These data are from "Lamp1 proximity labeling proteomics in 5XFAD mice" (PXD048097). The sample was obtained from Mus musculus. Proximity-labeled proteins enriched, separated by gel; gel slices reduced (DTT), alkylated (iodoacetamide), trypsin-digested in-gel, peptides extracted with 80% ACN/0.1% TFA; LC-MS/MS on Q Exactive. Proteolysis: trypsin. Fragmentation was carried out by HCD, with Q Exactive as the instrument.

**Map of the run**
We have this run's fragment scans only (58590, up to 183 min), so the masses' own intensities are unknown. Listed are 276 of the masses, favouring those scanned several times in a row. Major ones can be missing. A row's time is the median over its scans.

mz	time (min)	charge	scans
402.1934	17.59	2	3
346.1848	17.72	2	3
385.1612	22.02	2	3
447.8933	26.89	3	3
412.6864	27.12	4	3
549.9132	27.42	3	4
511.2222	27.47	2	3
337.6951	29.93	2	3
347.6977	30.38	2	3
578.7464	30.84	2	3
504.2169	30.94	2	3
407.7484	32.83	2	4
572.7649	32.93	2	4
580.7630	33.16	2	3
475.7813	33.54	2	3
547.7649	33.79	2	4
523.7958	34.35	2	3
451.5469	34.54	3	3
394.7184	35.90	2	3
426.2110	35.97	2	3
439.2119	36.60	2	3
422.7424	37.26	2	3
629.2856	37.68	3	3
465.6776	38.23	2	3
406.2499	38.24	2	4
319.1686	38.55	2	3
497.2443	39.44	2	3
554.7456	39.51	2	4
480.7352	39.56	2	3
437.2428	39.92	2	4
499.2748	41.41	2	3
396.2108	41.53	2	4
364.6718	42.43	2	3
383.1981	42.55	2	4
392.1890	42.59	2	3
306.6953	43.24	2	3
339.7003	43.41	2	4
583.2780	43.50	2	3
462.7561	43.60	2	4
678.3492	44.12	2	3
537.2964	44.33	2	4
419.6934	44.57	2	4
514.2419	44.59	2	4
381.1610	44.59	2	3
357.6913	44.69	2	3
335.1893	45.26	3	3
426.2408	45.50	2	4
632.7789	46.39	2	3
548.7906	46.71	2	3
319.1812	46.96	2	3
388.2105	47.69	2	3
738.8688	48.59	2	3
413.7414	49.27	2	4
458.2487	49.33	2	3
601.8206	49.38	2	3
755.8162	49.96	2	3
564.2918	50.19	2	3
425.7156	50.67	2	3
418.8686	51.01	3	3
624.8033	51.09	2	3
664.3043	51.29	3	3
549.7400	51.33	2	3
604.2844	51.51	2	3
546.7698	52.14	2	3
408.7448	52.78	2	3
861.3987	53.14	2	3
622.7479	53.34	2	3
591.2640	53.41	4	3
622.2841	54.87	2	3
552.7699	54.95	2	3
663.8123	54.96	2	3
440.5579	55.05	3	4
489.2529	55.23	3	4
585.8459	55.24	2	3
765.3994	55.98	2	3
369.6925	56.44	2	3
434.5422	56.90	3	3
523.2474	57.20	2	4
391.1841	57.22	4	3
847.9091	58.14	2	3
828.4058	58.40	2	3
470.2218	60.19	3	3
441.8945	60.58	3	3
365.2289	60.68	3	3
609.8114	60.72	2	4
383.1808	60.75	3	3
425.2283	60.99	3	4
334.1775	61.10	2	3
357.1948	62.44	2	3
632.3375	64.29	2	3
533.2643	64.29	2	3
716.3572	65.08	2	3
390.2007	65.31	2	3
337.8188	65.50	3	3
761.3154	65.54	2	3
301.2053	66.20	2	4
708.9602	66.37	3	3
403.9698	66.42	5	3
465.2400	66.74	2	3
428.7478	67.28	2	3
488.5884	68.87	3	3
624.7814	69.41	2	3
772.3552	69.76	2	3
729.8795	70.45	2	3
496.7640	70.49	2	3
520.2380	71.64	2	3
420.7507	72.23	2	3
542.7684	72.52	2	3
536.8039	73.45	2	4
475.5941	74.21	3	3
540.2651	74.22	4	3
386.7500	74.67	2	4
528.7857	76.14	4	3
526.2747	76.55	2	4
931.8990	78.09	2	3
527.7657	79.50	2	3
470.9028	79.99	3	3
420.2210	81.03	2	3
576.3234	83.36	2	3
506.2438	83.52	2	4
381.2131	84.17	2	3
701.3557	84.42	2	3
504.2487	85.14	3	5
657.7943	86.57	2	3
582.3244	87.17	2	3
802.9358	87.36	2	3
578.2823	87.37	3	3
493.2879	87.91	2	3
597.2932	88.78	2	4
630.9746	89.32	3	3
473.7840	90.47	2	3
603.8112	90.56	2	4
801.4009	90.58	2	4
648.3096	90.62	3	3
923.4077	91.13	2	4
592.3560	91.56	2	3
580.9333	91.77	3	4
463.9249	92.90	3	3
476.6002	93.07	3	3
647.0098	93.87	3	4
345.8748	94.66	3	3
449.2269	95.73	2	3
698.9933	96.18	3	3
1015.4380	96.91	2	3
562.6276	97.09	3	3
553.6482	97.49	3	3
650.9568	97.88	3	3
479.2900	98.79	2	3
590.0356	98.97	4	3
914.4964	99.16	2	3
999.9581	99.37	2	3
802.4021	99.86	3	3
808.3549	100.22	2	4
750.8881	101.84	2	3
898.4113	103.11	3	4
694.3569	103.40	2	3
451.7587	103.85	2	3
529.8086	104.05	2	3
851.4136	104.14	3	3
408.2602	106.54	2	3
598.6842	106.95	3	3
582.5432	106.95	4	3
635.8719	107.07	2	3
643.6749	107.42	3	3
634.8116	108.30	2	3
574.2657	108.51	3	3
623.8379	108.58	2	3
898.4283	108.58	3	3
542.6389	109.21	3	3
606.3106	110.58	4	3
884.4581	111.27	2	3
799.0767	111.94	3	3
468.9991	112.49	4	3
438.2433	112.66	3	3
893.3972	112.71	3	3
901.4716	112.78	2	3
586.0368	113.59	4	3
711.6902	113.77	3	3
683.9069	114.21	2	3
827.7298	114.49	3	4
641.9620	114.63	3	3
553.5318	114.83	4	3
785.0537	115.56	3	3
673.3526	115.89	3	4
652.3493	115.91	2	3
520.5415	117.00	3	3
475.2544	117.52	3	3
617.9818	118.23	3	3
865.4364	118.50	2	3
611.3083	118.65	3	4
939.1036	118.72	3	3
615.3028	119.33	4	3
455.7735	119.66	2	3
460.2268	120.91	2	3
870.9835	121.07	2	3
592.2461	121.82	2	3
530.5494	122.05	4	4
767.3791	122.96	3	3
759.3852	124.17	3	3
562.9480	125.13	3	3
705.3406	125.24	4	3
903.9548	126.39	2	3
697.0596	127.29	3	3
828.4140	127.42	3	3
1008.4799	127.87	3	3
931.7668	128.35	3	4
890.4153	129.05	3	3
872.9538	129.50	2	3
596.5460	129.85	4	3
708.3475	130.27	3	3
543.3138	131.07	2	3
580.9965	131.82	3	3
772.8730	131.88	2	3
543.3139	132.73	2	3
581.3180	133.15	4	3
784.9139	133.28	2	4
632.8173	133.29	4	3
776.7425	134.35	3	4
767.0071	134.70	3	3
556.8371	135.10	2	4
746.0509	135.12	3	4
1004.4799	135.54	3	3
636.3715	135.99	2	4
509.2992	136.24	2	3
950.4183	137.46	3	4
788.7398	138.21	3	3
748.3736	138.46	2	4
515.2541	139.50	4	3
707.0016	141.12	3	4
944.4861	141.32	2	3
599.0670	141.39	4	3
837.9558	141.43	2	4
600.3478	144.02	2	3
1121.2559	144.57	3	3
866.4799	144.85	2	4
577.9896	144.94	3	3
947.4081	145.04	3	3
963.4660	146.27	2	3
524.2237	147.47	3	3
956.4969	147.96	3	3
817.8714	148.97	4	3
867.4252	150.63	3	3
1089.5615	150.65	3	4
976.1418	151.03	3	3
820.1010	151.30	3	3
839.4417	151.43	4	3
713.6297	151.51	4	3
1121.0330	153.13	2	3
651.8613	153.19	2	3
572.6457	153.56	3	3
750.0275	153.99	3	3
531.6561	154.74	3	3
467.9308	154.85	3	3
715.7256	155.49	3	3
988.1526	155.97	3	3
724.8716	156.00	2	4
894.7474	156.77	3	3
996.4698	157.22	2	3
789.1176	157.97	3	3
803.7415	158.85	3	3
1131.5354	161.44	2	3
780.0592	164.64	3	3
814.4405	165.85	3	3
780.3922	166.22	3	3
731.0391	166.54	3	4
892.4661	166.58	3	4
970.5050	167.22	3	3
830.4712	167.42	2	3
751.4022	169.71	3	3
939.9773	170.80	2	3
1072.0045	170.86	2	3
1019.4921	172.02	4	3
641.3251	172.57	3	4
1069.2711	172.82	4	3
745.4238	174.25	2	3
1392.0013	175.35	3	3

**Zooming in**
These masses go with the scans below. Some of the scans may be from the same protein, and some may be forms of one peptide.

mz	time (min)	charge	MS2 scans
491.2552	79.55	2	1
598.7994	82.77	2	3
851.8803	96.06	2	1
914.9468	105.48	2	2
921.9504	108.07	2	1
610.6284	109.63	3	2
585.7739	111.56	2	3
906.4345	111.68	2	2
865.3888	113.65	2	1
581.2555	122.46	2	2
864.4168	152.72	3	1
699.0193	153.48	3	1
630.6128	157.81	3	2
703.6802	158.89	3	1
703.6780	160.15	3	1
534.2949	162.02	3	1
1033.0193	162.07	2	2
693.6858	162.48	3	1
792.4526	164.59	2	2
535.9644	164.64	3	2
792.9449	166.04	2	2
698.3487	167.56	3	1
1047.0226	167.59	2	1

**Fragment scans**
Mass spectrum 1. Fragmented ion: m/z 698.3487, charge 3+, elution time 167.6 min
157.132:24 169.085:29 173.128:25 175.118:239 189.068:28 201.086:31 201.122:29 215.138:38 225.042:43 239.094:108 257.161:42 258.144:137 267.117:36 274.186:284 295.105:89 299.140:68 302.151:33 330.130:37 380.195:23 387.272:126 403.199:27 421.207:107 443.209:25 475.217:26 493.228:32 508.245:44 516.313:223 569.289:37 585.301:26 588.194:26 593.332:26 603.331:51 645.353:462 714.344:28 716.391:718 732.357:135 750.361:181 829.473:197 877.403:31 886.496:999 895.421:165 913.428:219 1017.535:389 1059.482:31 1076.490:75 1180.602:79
Fragment annotation:
| m/z | ion |
|---|---|
| 175.118 | y1 +R |
| 274.186 | y2 +V |
| 387.272 | y3 +L |
| 516.313 | y4 +E |
| 645.353 | y5 +E |
| 716.391 | y6 +A |
| 829.473 | y7 +L |
| 886.496 | y8 +G |
| 1017.535 | y9 +M |
| 1180.602 | y10 +Y |
| 258.144 | b2 +TK(+27.99) |
| 421.207 | b3 +Y |
| 750.361 | b6 +SLE |
| 913.428 | b7 +Y |
| 1076.490 | b8 +Y |
| 257.161 | y2-17 |
| 403.199 | b3-18 |
| 732.357 | b6-18 |
| 895.421 | b7-18 |
| 173.128 | int(SL-28) |
| 189.068 | int(MG) |
| 201.086 | int(AE) |
| 201.122 | int(SL) |
| 302.151 | int(MGL) |
| 330.130 | int(AEE) |
| 443.209 | int(LAEE) |
| 493.228 | int(YSLE) |
Likeliest peptide: TK(+27.99)YSLEYYMGLAEELVR
Probability correct: 85%
From: Pyruvate carboxylase, mitochondrial (Pc, Q05920)

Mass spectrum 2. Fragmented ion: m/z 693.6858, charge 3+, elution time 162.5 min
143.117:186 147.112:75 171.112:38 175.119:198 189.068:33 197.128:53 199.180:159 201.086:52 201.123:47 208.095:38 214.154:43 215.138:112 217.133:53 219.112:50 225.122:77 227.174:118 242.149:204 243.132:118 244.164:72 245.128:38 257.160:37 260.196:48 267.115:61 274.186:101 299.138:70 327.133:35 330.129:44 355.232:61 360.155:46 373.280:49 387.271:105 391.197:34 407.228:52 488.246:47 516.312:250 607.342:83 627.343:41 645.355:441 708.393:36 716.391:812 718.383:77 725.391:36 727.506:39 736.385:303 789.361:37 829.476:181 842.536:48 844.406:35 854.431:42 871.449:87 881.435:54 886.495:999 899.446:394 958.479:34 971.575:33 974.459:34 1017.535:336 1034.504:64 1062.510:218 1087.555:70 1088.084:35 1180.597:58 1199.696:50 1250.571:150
Against scan 1, this peptide measures about 13.99 Da lighter. Recurring here: scan 1's y3, y4, y5, y6, y7, y8, y9 and y10. Moved by the same mass: that scan's b3 to 407.228, b6 to 736.385, b7 to 899.446, b8 to 1062.510.
Fragment annotation:
| m/z | ion |
|---|---|
| 175.119 | y1 +R |
| 274.186 | y2 +V |
| 387.271 | y3 +L |
| 516.312 | y4 +E |
| 645.355 | y5 +E |
| 716.391 | y6 +A |
| 829.476 | y7 +L |
| 886.495 | y8 +G |
| 1017.535 | y9 +M |
| 1180.597 | y10 +Y |
| 244.164 | b2 +TK(+14.02) |
| 407.228 | b3 +Y |
| 607.342 | b5 +SL |
| 736.385 | b6 +E |
| 899.446 | b7 +Y |
| 1062.510 | b8 +Y |
| 1250.571 | b10 +MG |
| 257.160 | y2-17 |
| 627.343 | y5-18 |
| 881.435 | b7-18 |
| 708.393 | a6 |
| 871.449 | a7 |
| 143.117 | int(GL-28) |
| 171.112 | int(GL) |
| 189.068 | int(MG) |
| 201.086 | int(AE) |
| 201.123 | int(SL) |
| 215.138 | int(LE-28) |
| 225.122 | int(LE-18) |
| 242.149 | int(GLA) |
| 243.132 | int(LE) |
| 299.138 | int(YY-28) |
| 327.133 | int(YY) |
| 330.129 | int(AEE) |
Likeliest peptide: TK(+14.02)YSLEYYMGLAEELVR
Probability correct: 85%
From: Pyruvate carboxylase, mitochondrial (Pc, Q05920)

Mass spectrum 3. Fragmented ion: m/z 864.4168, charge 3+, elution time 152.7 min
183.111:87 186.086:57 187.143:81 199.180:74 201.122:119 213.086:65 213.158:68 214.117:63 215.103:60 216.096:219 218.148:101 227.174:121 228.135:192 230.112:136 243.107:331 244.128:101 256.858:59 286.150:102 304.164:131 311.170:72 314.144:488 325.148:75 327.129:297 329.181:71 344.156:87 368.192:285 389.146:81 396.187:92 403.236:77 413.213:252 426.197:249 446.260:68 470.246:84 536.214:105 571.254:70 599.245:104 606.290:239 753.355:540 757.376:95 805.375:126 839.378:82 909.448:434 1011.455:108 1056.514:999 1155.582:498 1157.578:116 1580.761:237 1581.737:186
Fragment annotation:
| m/z | ion |
|---|---|
| 218.148 | y2 +AK |
| 446.260 | y4 +EV |
| 606.290 | y5 +C(+57.02) |
| 753.355 | y6 +F |
| 909.448 | y7 +K(+27.99) |
| 1056.514 | y8 +F |
| 1155.582 | y9 +V |
| 1580.761 | y13 |
| 243.107 | b3 +GAN |
| 314.144 | b4 +A |
| 413.213 | b5 +V |
| 1011.455 | b10 |
| 201.122 | y2-17 |
| 396.187 | b5-17 |
| 286.150 | a4 |
| 186.086 | int(AN) |
| 213.086 | int(PD) |
| 214.117 | int(NV) |
| 216.096 | int(TN) |
| 228.135 | int(AVG) |
| 304.164 | int(FK(+27.99)) |
| 327.129 | int(PDN) |
| 389.146 | int(C(+57.02)EV) |
| 426.197 | int(PDNV) |
| 536.214 | int(FC(+57.02)EV) |
Likeliest peptide: GANAVGYTNYPDNVVFK(+27.99)FC(+57.02)EVAK
Probability correct: 90%
From: Pyruvate carboxylase, mitochondrial (Pc, Q05920)

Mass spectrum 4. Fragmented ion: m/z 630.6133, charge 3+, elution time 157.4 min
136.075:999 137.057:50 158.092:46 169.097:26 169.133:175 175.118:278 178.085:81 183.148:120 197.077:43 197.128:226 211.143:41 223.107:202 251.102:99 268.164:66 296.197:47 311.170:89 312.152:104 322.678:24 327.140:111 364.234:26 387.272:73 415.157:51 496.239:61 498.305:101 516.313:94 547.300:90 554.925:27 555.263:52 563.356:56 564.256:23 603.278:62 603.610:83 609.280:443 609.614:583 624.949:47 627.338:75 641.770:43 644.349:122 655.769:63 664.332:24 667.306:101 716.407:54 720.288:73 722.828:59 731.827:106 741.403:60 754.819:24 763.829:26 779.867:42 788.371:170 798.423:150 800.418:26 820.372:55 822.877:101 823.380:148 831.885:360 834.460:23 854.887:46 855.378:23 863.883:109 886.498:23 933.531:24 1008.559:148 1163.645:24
Against scan 2, the neutral mass is about 189.22 Da lighter. The peaks in common include scan 2's y1, y3, y4 and y8.
Fragment annotation:
| m/z | ion |
|---|---|
| 175.118 | y1 +R |
| 387.272 | y3 +LV |
| 516.313 | y4 +E |
| 886.498 | y8 |
| 763.829 | y12(2+) |
| 820.372 | y13(2+) +L |
| 863.883 | y14(2+) +S |
| 251.102 | b2 +YS |
| 158.092 | y1-17 |
| 498.305 | y4-18 |
| 627.338 | y5-18 |
| 731.827 | y12-64(2+) |
| 754.819 | y12-18(2+) |
| 788.371 | y13-64(2+) |
| 831.885 | y14-64(2+) |
| 854.887 | y14-18(2+) |
| 855.378 | y14-17(2+) |
| 223.107 | a2 |
| 609.280 | p-64(3+) |
| 136.075 | imm(Y) |
| 609.614 | p-64(3+) isotope |
Likeliest peptide: YSLEYYM(+15.99)GLAEELVR, carrying a calcium ion in place of two protons (+37.947 Da) at an undetermined site
Probability correct: 90%
From: Pyruvate carboxylase, mitochondrial (Pc, Q05920)

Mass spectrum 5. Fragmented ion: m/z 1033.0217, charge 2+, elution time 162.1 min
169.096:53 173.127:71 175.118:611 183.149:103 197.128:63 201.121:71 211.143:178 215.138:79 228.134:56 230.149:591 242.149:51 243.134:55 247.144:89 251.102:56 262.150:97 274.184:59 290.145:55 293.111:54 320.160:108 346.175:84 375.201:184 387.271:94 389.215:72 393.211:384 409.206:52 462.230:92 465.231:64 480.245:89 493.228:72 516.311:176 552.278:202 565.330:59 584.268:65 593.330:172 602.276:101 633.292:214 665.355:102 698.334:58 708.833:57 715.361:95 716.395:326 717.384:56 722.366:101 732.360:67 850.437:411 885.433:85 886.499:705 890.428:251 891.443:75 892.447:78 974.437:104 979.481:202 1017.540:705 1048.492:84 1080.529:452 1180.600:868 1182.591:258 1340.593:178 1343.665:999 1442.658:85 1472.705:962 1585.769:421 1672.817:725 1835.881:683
Compared with scan 2, this peptide measures about 14.01 Da lighter. Recurring here: that scan's y1, y2, y3, y4, y6, y8, y9 and y10. Shifted by that mass: scan 2's b3 to 393.211, b5 to 593.330, b6 to 722.366, b7 to 885.433, b8 to 1048.492.
Fragment annotation:
| m/z | ion |
|---|---|
| 175.118 | y1 +R |
| 274.184 | y2 +V |
| 387.271 | y3 +L |
| 516.311 | y4 +E |
| 716.395 | y6 +AE |
| 886.499 | y8 +GL |
| 1017.540 | y9 +M |
| 1180.600 | y10 +Y |
| 1343.665 | y11 +Y |
| 1472.705 | y12 +E |
| 1585.769 | y13 +L |
| 1672.817 | y14 +S |
| 1835.881 | y15 +Y |
| 230.149 | b2 +TK |
| 393.211 | b3 +Y |
| 480.245 | b4 +S |
| 593.330 | b5 +L |
| 722.366 | b6 +E |
| 885.433 | b7 +Y |
| 1048.492 | b8 +Y |
| 375.201 | b3-18 |
| 462.230 | b4-18 |
| 565.330 | a5 |
| 173.127 | int(SL-28) |
| 201.121 | int(SL) |
| 215.138 | int(LE-28) |
| 242.149 | int(GLA) |
| 243.134 | int(LE) |
| 251.102 | int(YS) |
| 293.111 | int(EY) |
| 493.228 | int(YSLE) |
Likeliest peptide: TKYSLEYYMGLAEELVR
Probability correct: 99%
From: Pyruvate carboxylase, mitochondrial (Pc, Q05920)

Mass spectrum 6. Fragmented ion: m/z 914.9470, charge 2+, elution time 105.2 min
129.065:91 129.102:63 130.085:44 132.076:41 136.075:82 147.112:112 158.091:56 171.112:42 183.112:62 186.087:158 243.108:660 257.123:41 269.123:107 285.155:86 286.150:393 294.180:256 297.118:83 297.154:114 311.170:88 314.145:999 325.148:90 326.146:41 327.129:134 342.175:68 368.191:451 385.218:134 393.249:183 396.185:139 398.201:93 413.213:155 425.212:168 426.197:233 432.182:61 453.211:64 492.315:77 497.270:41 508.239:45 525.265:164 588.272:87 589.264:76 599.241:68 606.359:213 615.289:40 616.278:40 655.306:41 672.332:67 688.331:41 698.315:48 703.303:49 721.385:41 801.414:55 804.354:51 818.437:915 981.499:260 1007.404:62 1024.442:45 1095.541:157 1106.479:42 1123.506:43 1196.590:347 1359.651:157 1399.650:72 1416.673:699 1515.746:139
Relative to scan 3, the neutral mass is about 762.35 Da lighter. Shared peaks include scan 3's b3, b4 and b5.
Fragment annotation:
| m/z | ion |
|---|---|
| 147.112 | y1 +K |
| 294.180 | y2 +F |
| 393.249 | y3 +V |
| 492.315 | y4 +V |
| 606.359 | y5 +N |
| 721.385 | y6 +D |
| 818.437 | y7 +P |
| 981.499 | y8 +Y |
| 1095.541 | y9 +N |
| 1196.590 | y10 +T |
| 1359.651 | y11 +Y |
| 1416.673 | y12 +G |
| 1515.746 | y13 +V |
| 129.065 | b2 +GA |
| 243.108 | b3 +N |
| 314.145 | b4 +A |
| 413.213 | b5 +V |
| 129.102 | y1-18 |
| 130.085 | y1-17 |
| 801.414 | y7-17 |
| 1399.650 | y12-17 |
| 297.118 | b4-17 |
| 396.185 | b5-17 |
| 453.211 | b6-17 |
| 615.289 | b7-18 |
| 286.150 | a4 |
| 385.218 | a5 |
| 158.091 | int(AN-28) |
| 171.112 | int(AV) |
| 186.087 | int(AN) |
| 257.123 | int(ANA) |
| 285.155 | int(NAV) |
| 327.129 | int(PDN) |
| 342.175 | int(NAVG) |
| 426.197 | int(PDNV) |
| 525.265 | int(PDNVV) |
| 672.332 | int(PDNVVF) |
| 136.075 | imm(Y) |
Likeliest peptide: GANAVGYTNYPDNVVFK
Probability correct: 99%
From: Pyruvate carboxylase, mitochondrial (Pc, Q05920)

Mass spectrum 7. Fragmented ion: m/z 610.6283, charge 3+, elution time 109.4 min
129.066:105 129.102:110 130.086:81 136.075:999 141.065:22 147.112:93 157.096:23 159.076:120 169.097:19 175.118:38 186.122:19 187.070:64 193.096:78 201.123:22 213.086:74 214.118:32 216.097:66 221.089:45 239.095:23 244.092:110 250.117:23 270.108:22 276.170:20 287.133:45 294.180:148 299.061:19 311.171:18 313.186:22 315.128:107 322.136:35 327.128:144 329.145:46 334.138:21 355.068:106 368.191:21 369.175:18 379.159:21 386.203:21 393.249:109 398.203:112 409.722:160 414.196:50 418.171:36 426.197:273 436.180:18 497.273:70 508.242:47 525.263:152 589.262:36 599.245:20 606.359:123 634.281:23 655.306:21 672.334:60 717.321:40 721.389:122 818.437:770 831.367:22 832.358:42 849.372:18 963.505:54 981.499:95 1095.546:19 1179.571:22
Relative to scan 6, the neutral mass is about 0.98 Da heavier. Shared peaks include scan 6's y1, y2, y3, y5, y6, y7, y8 and y9. Shifted by that mass: that scan's b3 to 244.092, b4 to 315.128, b5 to 414.196.
Fragment annotation:
| m/z | ion |
|---|---|
| 147.112 | y1 +K |
| 294.180 | y2 +F |
| 393.249 | y3 +V |
| 606.359 | y5 +NV |
| 721.389 | y6 +D |
| 818.437 | y7 +P |
| 409.722 | y7(2+) |
| 981.499 | y8 +Y |
| 1095.546 | y9 +N |
| 129.066 | b2 +GA |
| 244.092 | b3 +N(+0.98) |
| 315.128 | b4 +A |
| 414.196 | b5 +V |
| 634.281 | b7 +GY |
| 849.372 | b9 +TN |
| 129.102 | y1-18 |
| 130.086 | y1-17 |
| 276.170 | y2-18 |
| 1179.571 | y10-17 |
| 717.321 | b8-18 |
| 831.367 | b9-18 |
| 216.097 | a3 |
| 287.133 | a4 |
| 386.203 | a5 |
| 157.096 | int(VG) |
| 159.076 | int(AN(+0.98)-28) |
| 186.122 | int(NV-28) |
| 187.070 | int(AN(+0.98)) |
| 193.096 | int(GY-28) |
| 213.086 | int(PD) |
| 214.118 | int(NV) |
| 221.089 | int(GY) |
| 313.186 | int(NVV) |
| 322.136 | int(GYT) |
| 327.128 | int(PDN) |
| 329.145 | int(DNV) |
| 379.159 | int(YTN) |
| 426.197 | int(PDNV) |
| 436.180 | int(GYTN) |
| 525.263 | int(PDNVV) |
| 672.334 | int(PDNVVF) |
| 136.075 | imm(Y) |
Likeliest peptide: GAN(+0.98)AVGYTNYPDNVVFK
Probability correct: 98%
From: Pyruvate carboxylase, mitochondrial (Pc, Q05920)

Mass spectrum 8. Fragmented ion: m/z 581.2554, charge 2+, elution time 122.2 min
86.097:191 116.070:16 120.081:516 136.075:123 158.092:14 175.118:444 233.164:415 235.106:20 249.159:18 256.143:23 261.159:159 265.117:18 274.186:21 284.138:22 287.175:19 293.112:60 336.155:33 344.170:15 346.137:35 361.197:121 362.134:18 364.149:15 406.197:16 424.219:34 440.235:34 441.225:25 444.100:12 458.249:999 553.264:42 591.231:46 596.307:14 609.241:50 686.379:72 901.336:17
Fragment annotation:
| m/z | ion |
|---|---|
| 175.118 | y1 +R |
| 361.197 | y2 +W |
| 458.249 | y3 +P |
| 609.241 | y4 +C(+47.98) |
| 261.159 | b2 +FL |
| 424.219 | b3 +Y |
| 553.264 | b4 +E |
| 158.092 | y1-17 |
| 344.170 | y2-17 |
| 440.235 | y3-18 |
| 441.225 | y3-17 |
| 591.231 | y4-18 |
| 233.164 | a2 |
| 256.143 | int(PW-28) |
| 265.117 | int(YE-28) |
| 284.138 | int(PW) |
| 293.112 | int(YE) |
| 406.197 | int(LYE) |
| 86.097 | imm(L/I) |
| 120.081 | imm(F) |
| 136.075 | imm(Y) |
Likeliest peptide: FLYEC(+47.98)PWR
Probability correct: 90%
From: Pyruvate carboxylase, mitochondrial (Pc, Q05920)

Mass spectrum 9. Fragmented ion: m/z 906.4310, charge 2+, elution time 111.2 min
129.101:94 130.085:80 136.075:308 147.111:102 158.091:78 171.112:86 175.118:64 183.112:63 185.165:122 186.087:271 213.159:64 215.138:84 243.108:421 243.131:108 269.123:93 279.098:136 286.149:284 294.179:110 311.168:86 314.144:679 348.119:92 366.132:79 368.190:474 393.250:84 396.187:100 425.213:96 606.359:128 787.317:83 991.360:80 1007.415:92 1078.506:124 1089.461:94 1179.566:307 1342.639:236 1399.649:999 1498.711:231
Compared with scan 6, this peptide measures about 17.03 Da lighter. Recurring here: that scan's b3, b4, y1, y2, y3 and y5. Moved by the same mass: scan 6's y9 to 1078.506, y10 to 1179.566, y11 to 1342.639, y12 to 1399.649, y13 to 1498.711.
Fragment annotation:
| m/z | ion |
|---|---|
| 147.111 | y1 +K |
| 294.179 | y2 +F |
| 393.250 | y3 +V |
| 606.359 | y5 +NV |
| 1078.506 | y9 |
| 1179.566 | y10 +T |
| 1342.639 | y11 +Y |
| 1399.649 | y12 +G |
| 1498.711 | y13 +V |
| 243.108 | b3 +GAN |
| 314.144 | b4 +A |
| 129.101 | y1-18 |
| 130.085 | y1-17 |
| 396.187 | b5-17 |
| 286.149 | a4 |
| 158.091 | int(AN-28) |
| 171.112 | int(AV) |
| 186.087 | int(AN) |
| 136.075 | imm(Y) |
Likeliest peptide: GANAVGYTN(-17.03)YPDNVVFK
Probability correct: 70%
From: Pyruvate carboxylase, mitochondrial (Pc, Q05920), if the peptide is right

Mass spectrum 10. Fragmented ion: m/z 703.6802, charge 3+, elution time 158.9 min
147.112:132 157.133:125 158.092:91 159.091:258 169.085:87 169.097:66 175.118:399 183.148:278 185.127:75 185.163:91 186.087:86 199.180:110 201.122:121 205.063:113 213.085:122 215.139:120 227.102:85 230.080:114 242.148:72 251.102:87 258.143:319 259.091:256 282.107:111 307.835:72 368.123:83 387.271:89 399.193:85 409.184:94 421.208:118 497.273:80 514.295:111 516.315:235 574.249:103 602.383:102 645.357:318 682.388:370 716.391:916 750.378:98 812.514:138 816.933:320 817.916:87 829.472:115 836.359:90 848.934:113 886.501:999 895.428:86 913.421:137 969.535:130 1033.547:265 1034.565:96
Compared with scan 1, the neutral mass is about 15.99 Da heavier. The peaks in common include scan 1's b7, y1, y3, y4, y5, y6, y7 and y8. Shifted by that mass: scan 1's y9 to 1033.547.
Fragment annotation:
| m/z | ion |
|---|---|
| 175.118 | y1 +R |
| 387.271 | y3 +LV |
| 516.315 | y4 +E |
| 645.357 | y5 +E |
| 716.391 | y6 +A |
| 829.472 | y7 +L |
| 886.501 | y8 +G |
| 1033.547 | y9 +M(+15.99) |
| 258.143 | b2 +TK(+27.99) |
| 421.208 | b3 +Y |
| 750.378 | b6 +SLE |
| 913.421 | b7 +Y |
| 158.092 | y1-17 |
| 969.535 | y9-64 |
| 895.428 | b7-18 |
| 157.133 | int(LA-28) |
| 185.127 | int(LA) |
| 201.122 | int(SL) |
| 205.063 | int(M(+15.99)G) |
| 242.148 | int(GLA) |
| 251.102 | int(YS) |
| 259.091 | int(EE) |
Likeliest peptide: TK(+27.99)YSLEYYM(+15.99)GLAEELVR
Probability correct: 80%
Not ruled out: (+27.99)-TKYSLEYYM(+15.99)GLAEELVR, 5%
The site of the modification is ambiguous.
From: Pyruvate carboxylase, mitochondrial (Pc, Q05920)

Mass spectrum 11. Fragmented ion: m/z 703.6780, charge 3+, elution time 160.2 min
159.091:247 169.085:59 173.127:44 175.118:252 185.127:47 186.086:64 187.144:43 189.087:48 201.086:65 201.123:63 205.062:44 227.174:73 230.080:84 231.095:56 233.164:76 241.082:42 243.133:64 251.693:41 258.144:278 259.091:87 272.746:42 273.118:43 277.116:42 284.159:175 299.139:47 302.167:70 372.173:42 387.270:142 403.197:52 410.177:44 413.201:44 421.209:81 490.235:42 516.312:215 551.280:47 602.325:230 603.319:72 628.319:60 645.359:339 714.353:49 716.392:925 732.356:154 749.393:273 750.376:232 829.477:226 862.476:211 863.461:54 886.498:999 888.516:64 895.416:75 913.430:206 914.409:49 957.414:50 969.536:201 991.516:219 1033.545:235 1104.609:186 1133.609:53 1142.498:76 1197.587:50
Against scan 1, this peptide measures about 15.99 Da heavier. Recurring here: scan 1's b7, y1, y3, y4, y5, y6, y7 and y8. Moved by the same mass: scan 1's y9 to 1033.545.
Fragment annotation:
| m/z | ion |
|---|---|
| 175.118 | y1 +R |
| 387.270 | y3 +LV |
| 516.312 | y4 +E |
| 645.359 | y5 +E |
| 716.392 | y6 +A |
| 829.477 | y7 +L |
| 886.498 | y8 +G |
| 1033.545 | y9 +M(+15.99) |
| 258.144 | b2 +TK(+27.99) |
| 421.209 | b3 +Y |
| 750.376 | b6 +SLE |
| 913.430 | b7 +Y |
| 628.319 | y5-17 |
| 969.536 | y9-64 |
| 403.197 | b3-18 |
| 490.235 | b4-18 |
| 603.319 | b5-18 |
| 732.356 | b6-18 |
| 895.416 | b7-18 |
| 173.127 | int(SL-28) |
| 185.127 | int(LA) |
| 201.086 | int(AE) |
| 201.123 | int(SL) |
| 205.062 | int(M(+15.99)G) |
| 241.082 | int(EE-18) |
| 243.133 | int(LE) |
| 259.091 | int(EE) |
Likeliest peptide: TK(+27.99)YSLEYYM(+15.99)GLAEELVR
Probability correct: 75%
Not ruled out: (+27.99)-TKYSLEYYM(+15.99)GLAEELVR, 15%
The site of the modification is ambiguous.
From: Pyruvate carboxylase, mitochondrial (Pc, Q05920)

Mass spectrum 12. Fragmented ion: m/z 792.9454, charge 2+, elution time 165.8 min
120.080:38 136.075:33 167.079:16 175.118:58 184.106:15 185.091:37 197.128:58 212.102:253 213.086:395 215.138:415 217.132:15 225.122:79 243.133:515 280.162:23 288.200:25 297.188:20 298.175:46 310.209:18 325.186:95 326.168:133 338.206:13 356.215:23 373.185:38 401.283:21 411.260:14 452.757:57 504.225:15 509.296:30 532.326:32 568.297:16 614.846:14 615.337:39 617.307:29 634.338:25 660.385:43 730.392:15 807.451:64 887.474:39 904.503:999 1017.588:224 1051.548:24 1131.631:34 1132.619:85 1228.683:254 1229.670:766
Fragment annotation:
| m/z | ion |
|---|---|
| 175.118 | y1 +R |
| 288.200 | y2 +L |
| 401.283 | y3 +L |
| 532.326 | y4 +M |
| 660.385 | y5 +Q |
| 807.451 | y6 +F |
| 904.503 | y7 +P |
| 452.757 | y7(2+) |
| 1017.588 | y8 +I |
| 509.296 | y8(2+) |
| 1132.619 | y9 +N(+0.98) |
| 1229.670 | y10 +P |
| 615.337 | y10(2+) |
| 243.133 | b2 +EL |
| 356.215 | b3 +I |
| 568.297 | b5 +PN(+0.98) |
| 887.474 | y7-17 |
| 225.122 | b2-18 |
| 338.206 | b3-18 |
| 215.138 | a2 |
| 185.091 | int(PN(+0.98)-28) |
| 213.086 | int(PN(+0.98)) |
| 326.168 | int(IPN(+0.98)) |
| 373.185 | int(PFQ) |
| 504.225 | int(PFQM) |
| 617.307 | int(PFQML) |
| 730.392 | int(PFQMLL) |
| 120.080 | imm(F) |
Likeliest peptide: ELIPN(+0.98)IPFQMLLR
Probability correct: 99%
From: Pyruvate carboxylase, mitochondrial (Pc, Q05920)

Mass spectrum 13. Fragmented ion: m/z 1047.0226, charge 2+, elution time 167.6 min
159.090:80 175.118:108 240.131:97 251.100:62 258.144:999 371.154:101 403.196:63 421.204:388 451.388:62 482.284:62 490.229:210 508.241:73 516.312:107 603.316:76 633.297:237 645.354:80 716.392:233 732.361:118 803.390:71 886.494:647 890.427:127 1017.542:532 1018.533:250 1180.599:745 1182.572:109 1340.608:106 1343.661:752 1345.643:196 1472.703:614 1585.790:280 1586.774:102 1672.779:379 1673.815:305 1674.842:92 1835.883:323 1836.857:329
The same neutral mass as scan 1, at another charge and at about the same time. Shared peaks include scan 1's b3, y1, y4, y5, y6, y8, y9 and y10.
Fragment annotation:
| m/z | ion |
|---|---|
| 175.118 | y1 +R |
| 516.312 | y4 +ELV |
| 645.354 | y5 +E |
| 716.392 | y6 +A |
| 886.494 | y8 +GL |
| 1017.542 | y9 +M |
| 1180.599 | y10 +Y |
| 1343.661 | y11 +Y |
| 1472.703 | y12 +E |
| 1585.790 | y13 +L |
| 1835.883 | y15 +YS |
| 258.144 | b2 +TK(+27.99) |
| 421.204 | b3 +Y |
| 508.241 | b4 +S |
| 240.131 | b2-18 |
| 403.196 | b3-18 |
| 490.229 | b4-18 |
| 603.316 | b5-18 |
| 732.361 | b6-18 |
| 251.100 | int(YS) |
Likeliest peptide: TK(+27.99)YSLEYYMGLAEELVR
Probability correct: 90%
From: Pyruvate carboxylase, mitochondrial (Pc, Q05920)

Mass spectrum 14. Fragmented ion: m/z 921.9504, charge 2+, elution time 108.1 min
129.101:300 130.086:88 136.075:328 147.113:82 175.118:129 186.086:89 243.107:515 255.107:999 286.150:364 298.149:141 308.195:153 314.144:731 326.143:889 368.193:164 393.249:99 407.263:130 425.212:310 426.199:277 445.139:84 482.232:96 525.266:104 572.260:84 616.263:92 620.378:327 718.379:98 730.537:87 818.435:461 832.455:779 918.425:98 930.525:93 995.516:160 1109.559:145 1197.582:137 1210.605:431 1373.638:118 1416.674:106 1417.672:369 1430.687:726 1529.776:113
Fragment annotation: none
Likeliest peptide: no reliable match

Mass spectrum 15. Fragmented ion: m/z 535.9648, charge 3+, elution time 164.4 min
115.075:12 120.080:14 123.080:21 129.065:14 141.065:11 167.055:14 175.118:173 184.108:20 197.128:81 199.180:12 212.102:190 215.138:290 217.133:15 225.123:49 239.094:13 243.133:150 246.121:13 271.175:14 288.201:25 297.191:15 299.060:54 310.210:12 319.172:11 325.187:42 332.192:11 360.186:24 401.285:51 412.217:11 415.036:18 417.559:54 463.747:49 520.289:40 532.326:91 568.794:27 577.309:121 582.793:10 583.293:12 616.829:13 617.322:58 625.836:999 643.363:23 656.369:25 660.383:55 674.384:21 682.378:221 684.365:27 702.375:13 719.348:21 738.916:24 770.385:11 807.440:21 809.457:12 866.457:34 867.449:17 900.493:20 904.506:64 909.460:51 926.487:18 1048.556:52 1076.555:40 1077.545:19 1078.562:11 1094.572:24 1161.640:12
Fragment annotation: none
Likeliest peptide: no reliable match

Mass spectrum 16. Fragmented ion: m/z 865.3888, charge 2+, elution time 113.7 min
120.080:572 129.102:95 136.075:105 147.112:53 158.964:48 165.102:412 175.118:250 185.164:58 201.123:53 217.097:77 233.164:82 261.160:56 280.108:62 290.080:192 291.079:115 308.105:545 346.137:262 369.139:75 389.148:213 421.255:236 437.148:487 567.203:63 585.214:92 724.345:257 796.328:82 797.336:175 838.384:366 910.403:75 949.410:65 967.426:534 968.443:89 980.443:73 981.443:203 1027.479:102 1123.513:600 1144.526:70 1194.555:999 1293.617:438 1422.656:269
Fragment annotation:
| m/z | ion |
|---|---|
| 175.118 | y1 +R |
| 421.255 | y3 +VF |
| 724.345 | y6 +GMD |
| 838.384 | y7 +N |
| 967.426 | y8 +E |
| 1123.513 | y9 +K(+27.99) |
| 1194.555 | y10 +A |
| 1293.617 | y11 +V |
| 1422.656 | y12 +E |
| 308.105 | b2 +FC(+57.02) |
| 437.148 | b3 +E |
| 949.410 | y8-18 |
| 280.108 | a2 |
| 290.080 | int(C(+57.02)E) |
| 389.148 | int(C(+57.02)EV) |
| 120.080 | imm(F) |
Likeliest peptide: FC(+57.02)EVAK(+27.99)ENGMDVFR
Probability correct: 90%
From: Pyruvate carboxylase, mitochondrial (Pc, Q05920)

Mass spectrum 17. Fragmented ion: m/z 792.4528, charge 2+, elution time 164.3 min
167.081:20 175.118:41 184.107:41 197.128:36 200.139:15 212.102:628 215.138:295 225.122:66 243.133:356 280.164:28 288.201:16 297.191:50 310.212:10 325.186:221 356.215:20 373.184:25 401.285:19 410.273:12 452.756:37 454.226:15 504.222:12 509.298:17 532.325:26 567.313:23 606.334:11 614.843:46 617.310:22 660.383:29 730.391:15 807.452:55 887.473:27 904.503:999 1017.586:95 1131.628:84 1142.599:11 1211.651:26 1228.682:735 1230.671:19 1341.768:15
Compared with scan 12, this peptide measures about 0.99 Da lighter. The peaks in common include that scan's y3, y4, y5, y6, y7, y7(2+), y8 and y8(2+). Moved by the same mass, divided by the ion's charge: that scan's b5 to 567.313, y9 to 1131.628, y10 to 1228.682, y10(2+) to 614.843.
Fragment annotation:
| m/z | ion |
|---|---|
| 175.118 | y1 +R |
| 288.201 | y2 +L |
| 401.285 | y3 +L |
| 532.325 | y4 +M |
| 660.383 | y5 +Q |
| 807.452 | y6 +F |
| 904.503 | y7 +P |
| 452.756 | y7(2+) |
| 1017.586 | y8 +I |
| 509.298 | y8(2+) |
| 1131.628 | y9 +N |
| 1228.682 | y10 +P |
| 614.843 | y10(2+) |
| 1341.768 | y11 +I |
| 243.133 | b2 +EL |
| 356.215 | b3 +I |
| 567.313 | b5 +PN |
| 887.473 | y7-17 |
| 1211.651 | y10-17 |
| 606.334 | y10-17(2+) |
| 225.122 | b2-18 |
| 215.138 | a2 |
| 184.107 | int(PN-28) |
| 212.102 | int(PN) |
| 325.186 | int(IPN) |
| 373.184 | int(PFQ) |
| 504.222 | int(PFQM) |
| 617.310 | int(PFQML) |
| 730.391 | int(PFQMLL) |
Likeliest peptide: ELIPNIPFQMLLR
Probability correct: 99%
From: Pyruvate carboxylase, mitochondrial (Pc, Q05920)

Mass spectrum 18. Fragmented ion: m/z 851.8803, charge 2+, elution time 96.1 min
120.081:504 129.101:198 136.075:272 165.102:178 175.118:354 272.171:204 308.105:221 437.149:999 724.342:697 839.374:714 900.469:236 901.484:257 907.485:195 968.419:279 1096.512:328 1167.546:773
Against scan 16, this peptide measures about 27.02 Da lighter. Shared peaks include that scan's b2, b3, y1 and y6. Moved by the same mass: that scan's y9 to 1096.512, y10 to 1167.546.
Fragment annotation:
| m/z | ion |
|---|---|
| 175.118 | y1 +R |
| 724.342 | y6 |
| 839.374 | y7 +N(+0.98) |
| 968.419 | y8 +E |
| 1096.512 | y9 +K |
| 1167.546 | y10 +A |
| 308.105 | b2 +FC(+57.02) |
| 437.149 | b3 +E |
| 120.081 | imm(F) |
Likeliest peptide: FC(+57.02)EVAKEN(+0.98)GMDVFR
Probability correct: 99%
From: Pyruvate carboxylase, mitochondrial (Pc, Q05920)

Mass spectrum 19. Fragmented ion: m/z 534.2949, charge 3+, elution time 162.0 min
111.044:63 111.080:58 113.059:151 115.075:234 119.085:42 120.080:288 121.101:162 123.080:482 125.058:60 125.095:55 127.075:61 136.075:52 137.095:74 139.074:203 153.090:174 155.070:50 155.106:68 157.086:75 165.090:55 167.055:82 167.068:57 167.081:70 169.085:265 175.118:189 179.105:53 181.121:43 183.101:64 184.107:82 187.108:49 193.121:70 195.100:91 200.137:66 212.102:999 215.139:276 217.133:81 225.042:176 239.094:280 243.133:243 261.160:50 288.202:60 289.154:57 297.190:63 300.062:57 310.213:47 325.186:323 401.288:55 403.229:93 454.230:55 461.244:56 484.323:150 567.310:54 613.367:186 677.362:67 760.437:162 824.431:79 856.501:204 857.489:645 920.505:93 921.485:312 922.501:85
Compared with scan 12, this peptide measures about 15.99 Da heavier. The peaks in common include scan 12's b2, y1, y2 and y3.
Fragment annotation:
| m/z | ion |
|---|---|
| 175.118 | y1 +R |
| 288.202 | y2 +L |
| 401.288 | y3 +L |
| 677.362 | y5 +Q(+0.98)M(+15.99) |
| 824.431 | y6 +F |
| 921.485 | y7 +P |
| 461.244 | y7(2+) |
| 243.133 | b2 +EL |
| 567.310 | b5 +IPN |
| 484.323 | y4-64 |
| 613.367 | y5-64 |
| 760.437 | y6-64 |
| 857.489 | y7-64 |
| 215.139 | a2 |
| 325.186 | int(IPN) |
| 120.080 | imm(F) |
Likeliest peptide: ELIPNIPFQ(+0.98)M(+15.99)LLR
Probability correct: 98%
From: Pyruvate carboxylase, mitochondrial (Pc, Q05920)

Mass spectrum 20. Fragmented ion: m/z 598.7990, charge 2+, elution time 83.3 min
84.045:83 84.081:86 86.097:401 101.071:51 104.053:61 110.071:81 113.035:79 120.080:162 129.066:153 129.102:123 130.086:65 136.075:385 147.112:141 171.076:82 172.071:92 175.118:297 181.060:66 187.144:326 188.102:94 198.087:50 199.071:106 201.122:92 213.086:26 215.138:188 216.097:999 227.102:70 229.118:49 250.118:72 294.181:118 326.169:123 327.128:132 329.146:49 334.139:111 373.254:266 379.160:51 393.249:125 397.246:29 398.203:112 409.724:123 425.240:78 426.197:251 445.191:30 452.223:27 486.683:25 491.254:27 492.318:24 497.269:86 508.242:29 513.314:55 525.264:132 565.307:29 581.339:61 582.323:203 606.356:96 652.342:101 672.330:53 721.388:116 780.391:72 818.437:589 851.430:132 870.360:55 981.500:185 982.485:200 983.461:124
Compared with scan 6, the neutral mass is about 632.30 Da lighter. The peaks in common include scan 6's y1, y2, y3, y4, y5, y6, y7 and y8.
Fragment annotation:
| m/z | ion |
|---|---|
| 147.112 | y1 +K |
| 294.181 | y2 +F |
| 393.249 | y3 +V |
| 492.318 | y4 +V |
| 606.356 | y5 +N |
| 721.388 | y6 +D |
| 818.437 | y7 +P |
| 409.724 | y7(2+) |
| 981.500 | y8 +Y |
| 491.254 | y8(2+) |
| 216.097 | b2 +TN |
| 379.160 | b3 +Y |
| 129.102 | y1-18 |
| 130.086 | y1-17 |
| 198.087 | b2-18 |
| 199.071 | b2-17 |
| 188.102 | a2 |
| 213.086 | int(PD) |
| 327.128 | int(PDN) |
| 329.146 | int(DNV) |
| 426.197 | int(PDNV) |
| 525.264 | int(PDNVV) |
| 672.330 | int(PDNVVF) |
| 84.081 | imm(K-17) |
| 120.080 | imm(F) |
| 136.075 | imm(Y) |
Likeliest peptide: TNYPDNVVFK
Probability correct: 99%
From: Pyruvate carboxylase, mitochondrial (Pc, Q05920)

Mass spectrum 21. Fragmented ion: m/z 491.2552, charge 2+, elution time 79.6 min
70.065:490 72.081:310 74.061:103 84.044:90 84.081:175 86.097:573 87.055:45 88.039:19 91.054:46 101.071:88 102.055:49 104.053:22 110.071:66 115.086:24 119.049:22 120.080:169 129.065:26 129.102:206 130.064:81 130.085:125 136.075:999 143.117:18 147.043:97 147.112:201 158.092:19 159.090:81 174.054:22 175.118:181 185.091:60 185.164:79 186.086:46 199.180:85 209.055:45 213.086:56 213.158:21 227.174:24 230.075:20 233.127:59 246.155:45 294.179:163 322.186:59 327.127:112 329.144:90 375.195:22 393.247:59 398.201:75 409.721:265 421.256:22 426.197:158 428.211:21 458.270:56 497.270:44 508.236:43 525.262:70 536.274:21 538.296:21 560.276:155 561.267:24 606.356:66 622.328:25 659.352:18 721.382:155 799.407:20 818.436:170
Compared with scan 20, the neutral mass is about 215.09 Da lighter. Shared peaks include that scan's y1, y2, y3, y5, y6, y7 and y7(2+).
Fragment annotation:
| m/z | ion |
|---|---|
| 147.112 | y1 +K |
| 294.179 | y2 +F |
| 393.247 | y3 +V |
| 606.356 | y5 +NV |
| 721.382 | y6 +D |
| 818.436 | y7 +P |
| 409.721 | y7(2+) |
| 129.102 | y1-18 |
| 130.085 | y1-17 |
| 233.127 | a2 |
| 185.091 | int(PD-28) |
| 213.086 | int(PD) |
| 230.075 | int(DN) |
| 327.127 | int(PDN) |
| 329.144 | int(DNV) |
| 426.197 | int(PDNV) |
| 428.211 | int(DNVV) |
| 525.262 | int(PDNVV) |
| 70.065 | imm(P) |
| 72.081 | imm(V) |
| 84.081 | imm(K-17) |
| 87.055 | imm(N) |
| 88.039 | imm(D) |
| 120.080 | imm(F) |
| 136.075 | imm(Y) |
Likeliest peptide: YPDNVVFK
Probability correct: 99%
From: Pyruvate carboxylase, mitochondrial (Pc, Q05920)

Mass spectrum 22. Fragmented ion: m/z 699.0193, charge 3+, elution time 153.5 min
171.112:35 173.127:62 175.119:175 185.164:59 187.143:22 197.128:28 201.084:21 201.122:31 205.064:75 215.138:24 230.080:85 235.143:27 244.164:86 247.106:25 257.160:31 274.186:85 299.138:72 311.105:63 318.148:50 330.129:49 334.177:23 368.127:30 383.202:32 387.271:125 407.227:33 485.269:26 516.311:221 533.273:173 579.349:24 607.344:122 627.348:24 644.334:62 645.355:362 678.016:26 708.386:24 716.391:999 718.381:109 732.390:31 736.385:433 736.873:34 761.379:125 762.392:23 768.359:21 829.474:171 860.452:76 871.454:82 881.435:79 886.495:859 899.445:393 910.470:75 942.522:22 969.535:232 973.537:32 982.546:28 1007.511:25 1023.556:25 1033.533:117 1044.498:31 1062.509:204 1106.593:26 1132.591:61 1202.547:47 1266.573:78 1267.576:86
Relative to scan 2, this peptide measures about 16.00 Da heavier. The peaks in common include that scan's y1, y2, y3, y4, y5, y6, y7 and y8. Moved by the same mass: scan 2's b10 to 1266.573, y9 to 1033.533.
Fragment annotation:
| m/z | ion |
|---|---|
| 175.119 | y1 +R |
| 274.186 | y2 +V |
| 387.271 | y3 +L |
| 516.311 | y4 +E |
| 645.355 | y5 +E |
| 716.391 | y6 +A |
| 829.474 | y7 +L |
| 886.495 | y8 +G |
| 1033.533 | y9 +M(+15.99) |
| 244.164 | b2 +TK(+14.02) |
| 407.227 | b3 +Y |
| 607.344 | b5 +SL |
| 736.385 | b6 +E |
| 899.445 | b7 +Y |
| 1062.509 | b8 +Y |
| 1266.573 | b10 +M(+15.99)G |
| 257.160 | y2-17 |
| 627.348 | y5-18 |
| 969.535 | y9-64 |
| 1132.591 | y10-64 |
| 718.381 | b6-18 |
| 881.435 | b7-18 |
| 1044.498 | b8-18 |
| 579.349 | a5 |
| 708.386 | a6 |
| 871.454 | a7 |
| 171.112 | int(GL) |
| 173.127 | int(SL-28) |
| 201.084 | int(AE) |
| 201.122 | int(SL) |
| 205.064 | int(M(+15.99)G) |
| 311.105 | int(YM(+15.99)) |
| 318.148 | int(M(+15.99)GL) |
| 330.129 | int(AEE) |
| 368.127 | int(YM(+15.99)G) |
| 1267.576 | b10 isotope |
Likeliest peptide: TK(+14.02)YSLEYYM(+15.99)GLAEELVR
Probability correct: 90%
From: Pyruvate carboxylase, mitochondrial (Pc, Q05920)

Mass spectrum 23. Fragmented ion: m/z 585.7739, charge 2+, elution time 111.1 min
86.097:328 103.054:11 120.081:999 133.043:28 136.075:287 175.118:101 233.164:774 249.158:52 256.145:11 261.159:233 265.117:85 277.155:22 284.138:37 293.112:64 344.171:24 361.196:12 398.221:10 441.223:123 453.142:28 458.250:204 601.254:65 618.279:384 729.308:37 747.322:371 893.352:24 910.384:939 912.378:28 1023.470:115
Compared with scan 8, the neutral mass is about 9.04 Da heavier. Recurring here: scan 8's b2, y1, y2 and y3. Shifted by that mass: scan 8's y4 to 618.279.
Fragment annotation:
| m/z | ion |
|---|---|
| 175.118 | y1 +R |
| 361.196 | y2 +W |
| 458.250 | y3 +P |
| 618.279 | y4 +C(+57.02) |
| 747.322 | y5 +E |
| 910.384 | y6 +Y |
| 1023.470 | y7 +L |
| 261.159 | b2 +FL |
| 344.171 | y2-17 |
| 441.223 | y3-17 |
| 601.254 | y4-17 |
| 729.308 | y5-18 |
| 893.352 | y6-17 |
| 233.164 | a2 |
| 249.158 | int(LY-28) |
| 256.145 | int(PW-28) |
| 265.117 | int(YE-28) |
| 277.155 | int(LY) |
| 284.138 | int(PW) |
| 293.112 | int(YE) |
| 453.142 | int(YEC(+57.02)) |
| 86.097 | imm(L/I) |
| 120.081 | imm(F) |
| 133.043 | imm(C(cam)) |
| 136.075 | imm(Y) |
Likeliest peptide: FLYEC(+57.02)PWR
Probability correct: 99%
From: Pyruvate carboxylase, mitochondrial (Pc, Q05920)

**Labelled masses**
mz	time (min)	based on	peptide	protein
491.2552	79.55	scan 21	YPDNVVFK	Pc
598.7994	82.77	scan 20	TNYPDNVVFK	Pc
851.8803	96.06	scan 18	FC(+57.02)EVAKEN(+0.98)GMDVFR	Pc
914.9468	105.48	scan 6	GANAVGYTNYPDNVVFK	Pc
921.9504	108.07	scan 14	unassigned	-
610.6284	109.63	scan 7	GAN(+0.98)AVGYTNYPDNVVFK	Pc
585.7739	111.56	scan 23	FLYEC(+57.02)PWR	Pc
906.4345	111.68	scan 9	GANAVGYTN(-17.03)YPDNVVFK (uncertain)	Pc, if the peptide is right
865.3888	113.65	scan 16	FC(+57.02)EVAK(+27.99)ENGMDVFR	Pc
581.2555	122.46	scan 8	FLYEC(+47.98)PWR	Pc
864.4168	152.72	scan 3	GANAVGYTNYPDNVVFK(+27.99)FC(+57.02)EVAK	Pc
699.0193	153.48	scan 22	TK(+14.02)YSLEYYM(+15.99)GLAEELVR	Pc
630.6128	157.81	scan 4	YSLEYYM(+15.99)GLAEELVR + a calcium ion in place of two protons (+37.947 Da) (site open)	Pc
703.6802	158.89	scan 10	TK(+27.99)YSLEYYM(+15.99)GLAEELVR (site uncertain)	Pc
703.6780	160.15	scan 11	TK(+27.99)YSLEYYM(+15.99)GLAEELVR (site uncertain)	Pc
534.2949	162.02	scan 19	ELIPNIPFQ(+0.98)M(+15.99)LLR	Pc
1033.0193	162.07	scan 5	TKYSLEYYMGLAEELVR	Pc
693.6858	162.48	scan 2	TK(+14.02)YSLEYYMGLAEELVR	Pc
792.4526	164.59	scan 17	ELIPNIPFQMLLR	Pc
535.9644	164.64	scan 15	unassigned	-
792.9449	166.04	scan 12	ELIPN(+0.98)IPFQMLLR	Pc
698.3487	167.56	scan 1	TK(+27.99)YSLEYYMGLAEELVR	Pc
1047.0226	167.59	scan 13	TK(+27.99)YSLEYYMGLAEELVR	Pc

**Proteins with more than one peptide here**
- Scans 1, 2, 3, 4, 5, 6, 7, 8, 10, 11, 12, 13, 16, 17, 18, 19, 20, 21, 22 and 23: 9 peptides of Pyruvate carboxylase, mitochondrial (Pc, Q05920). These scans cover residues 618-625, 632-675 and 716-732 of its 1178 residues. Scan 9 may belong here too.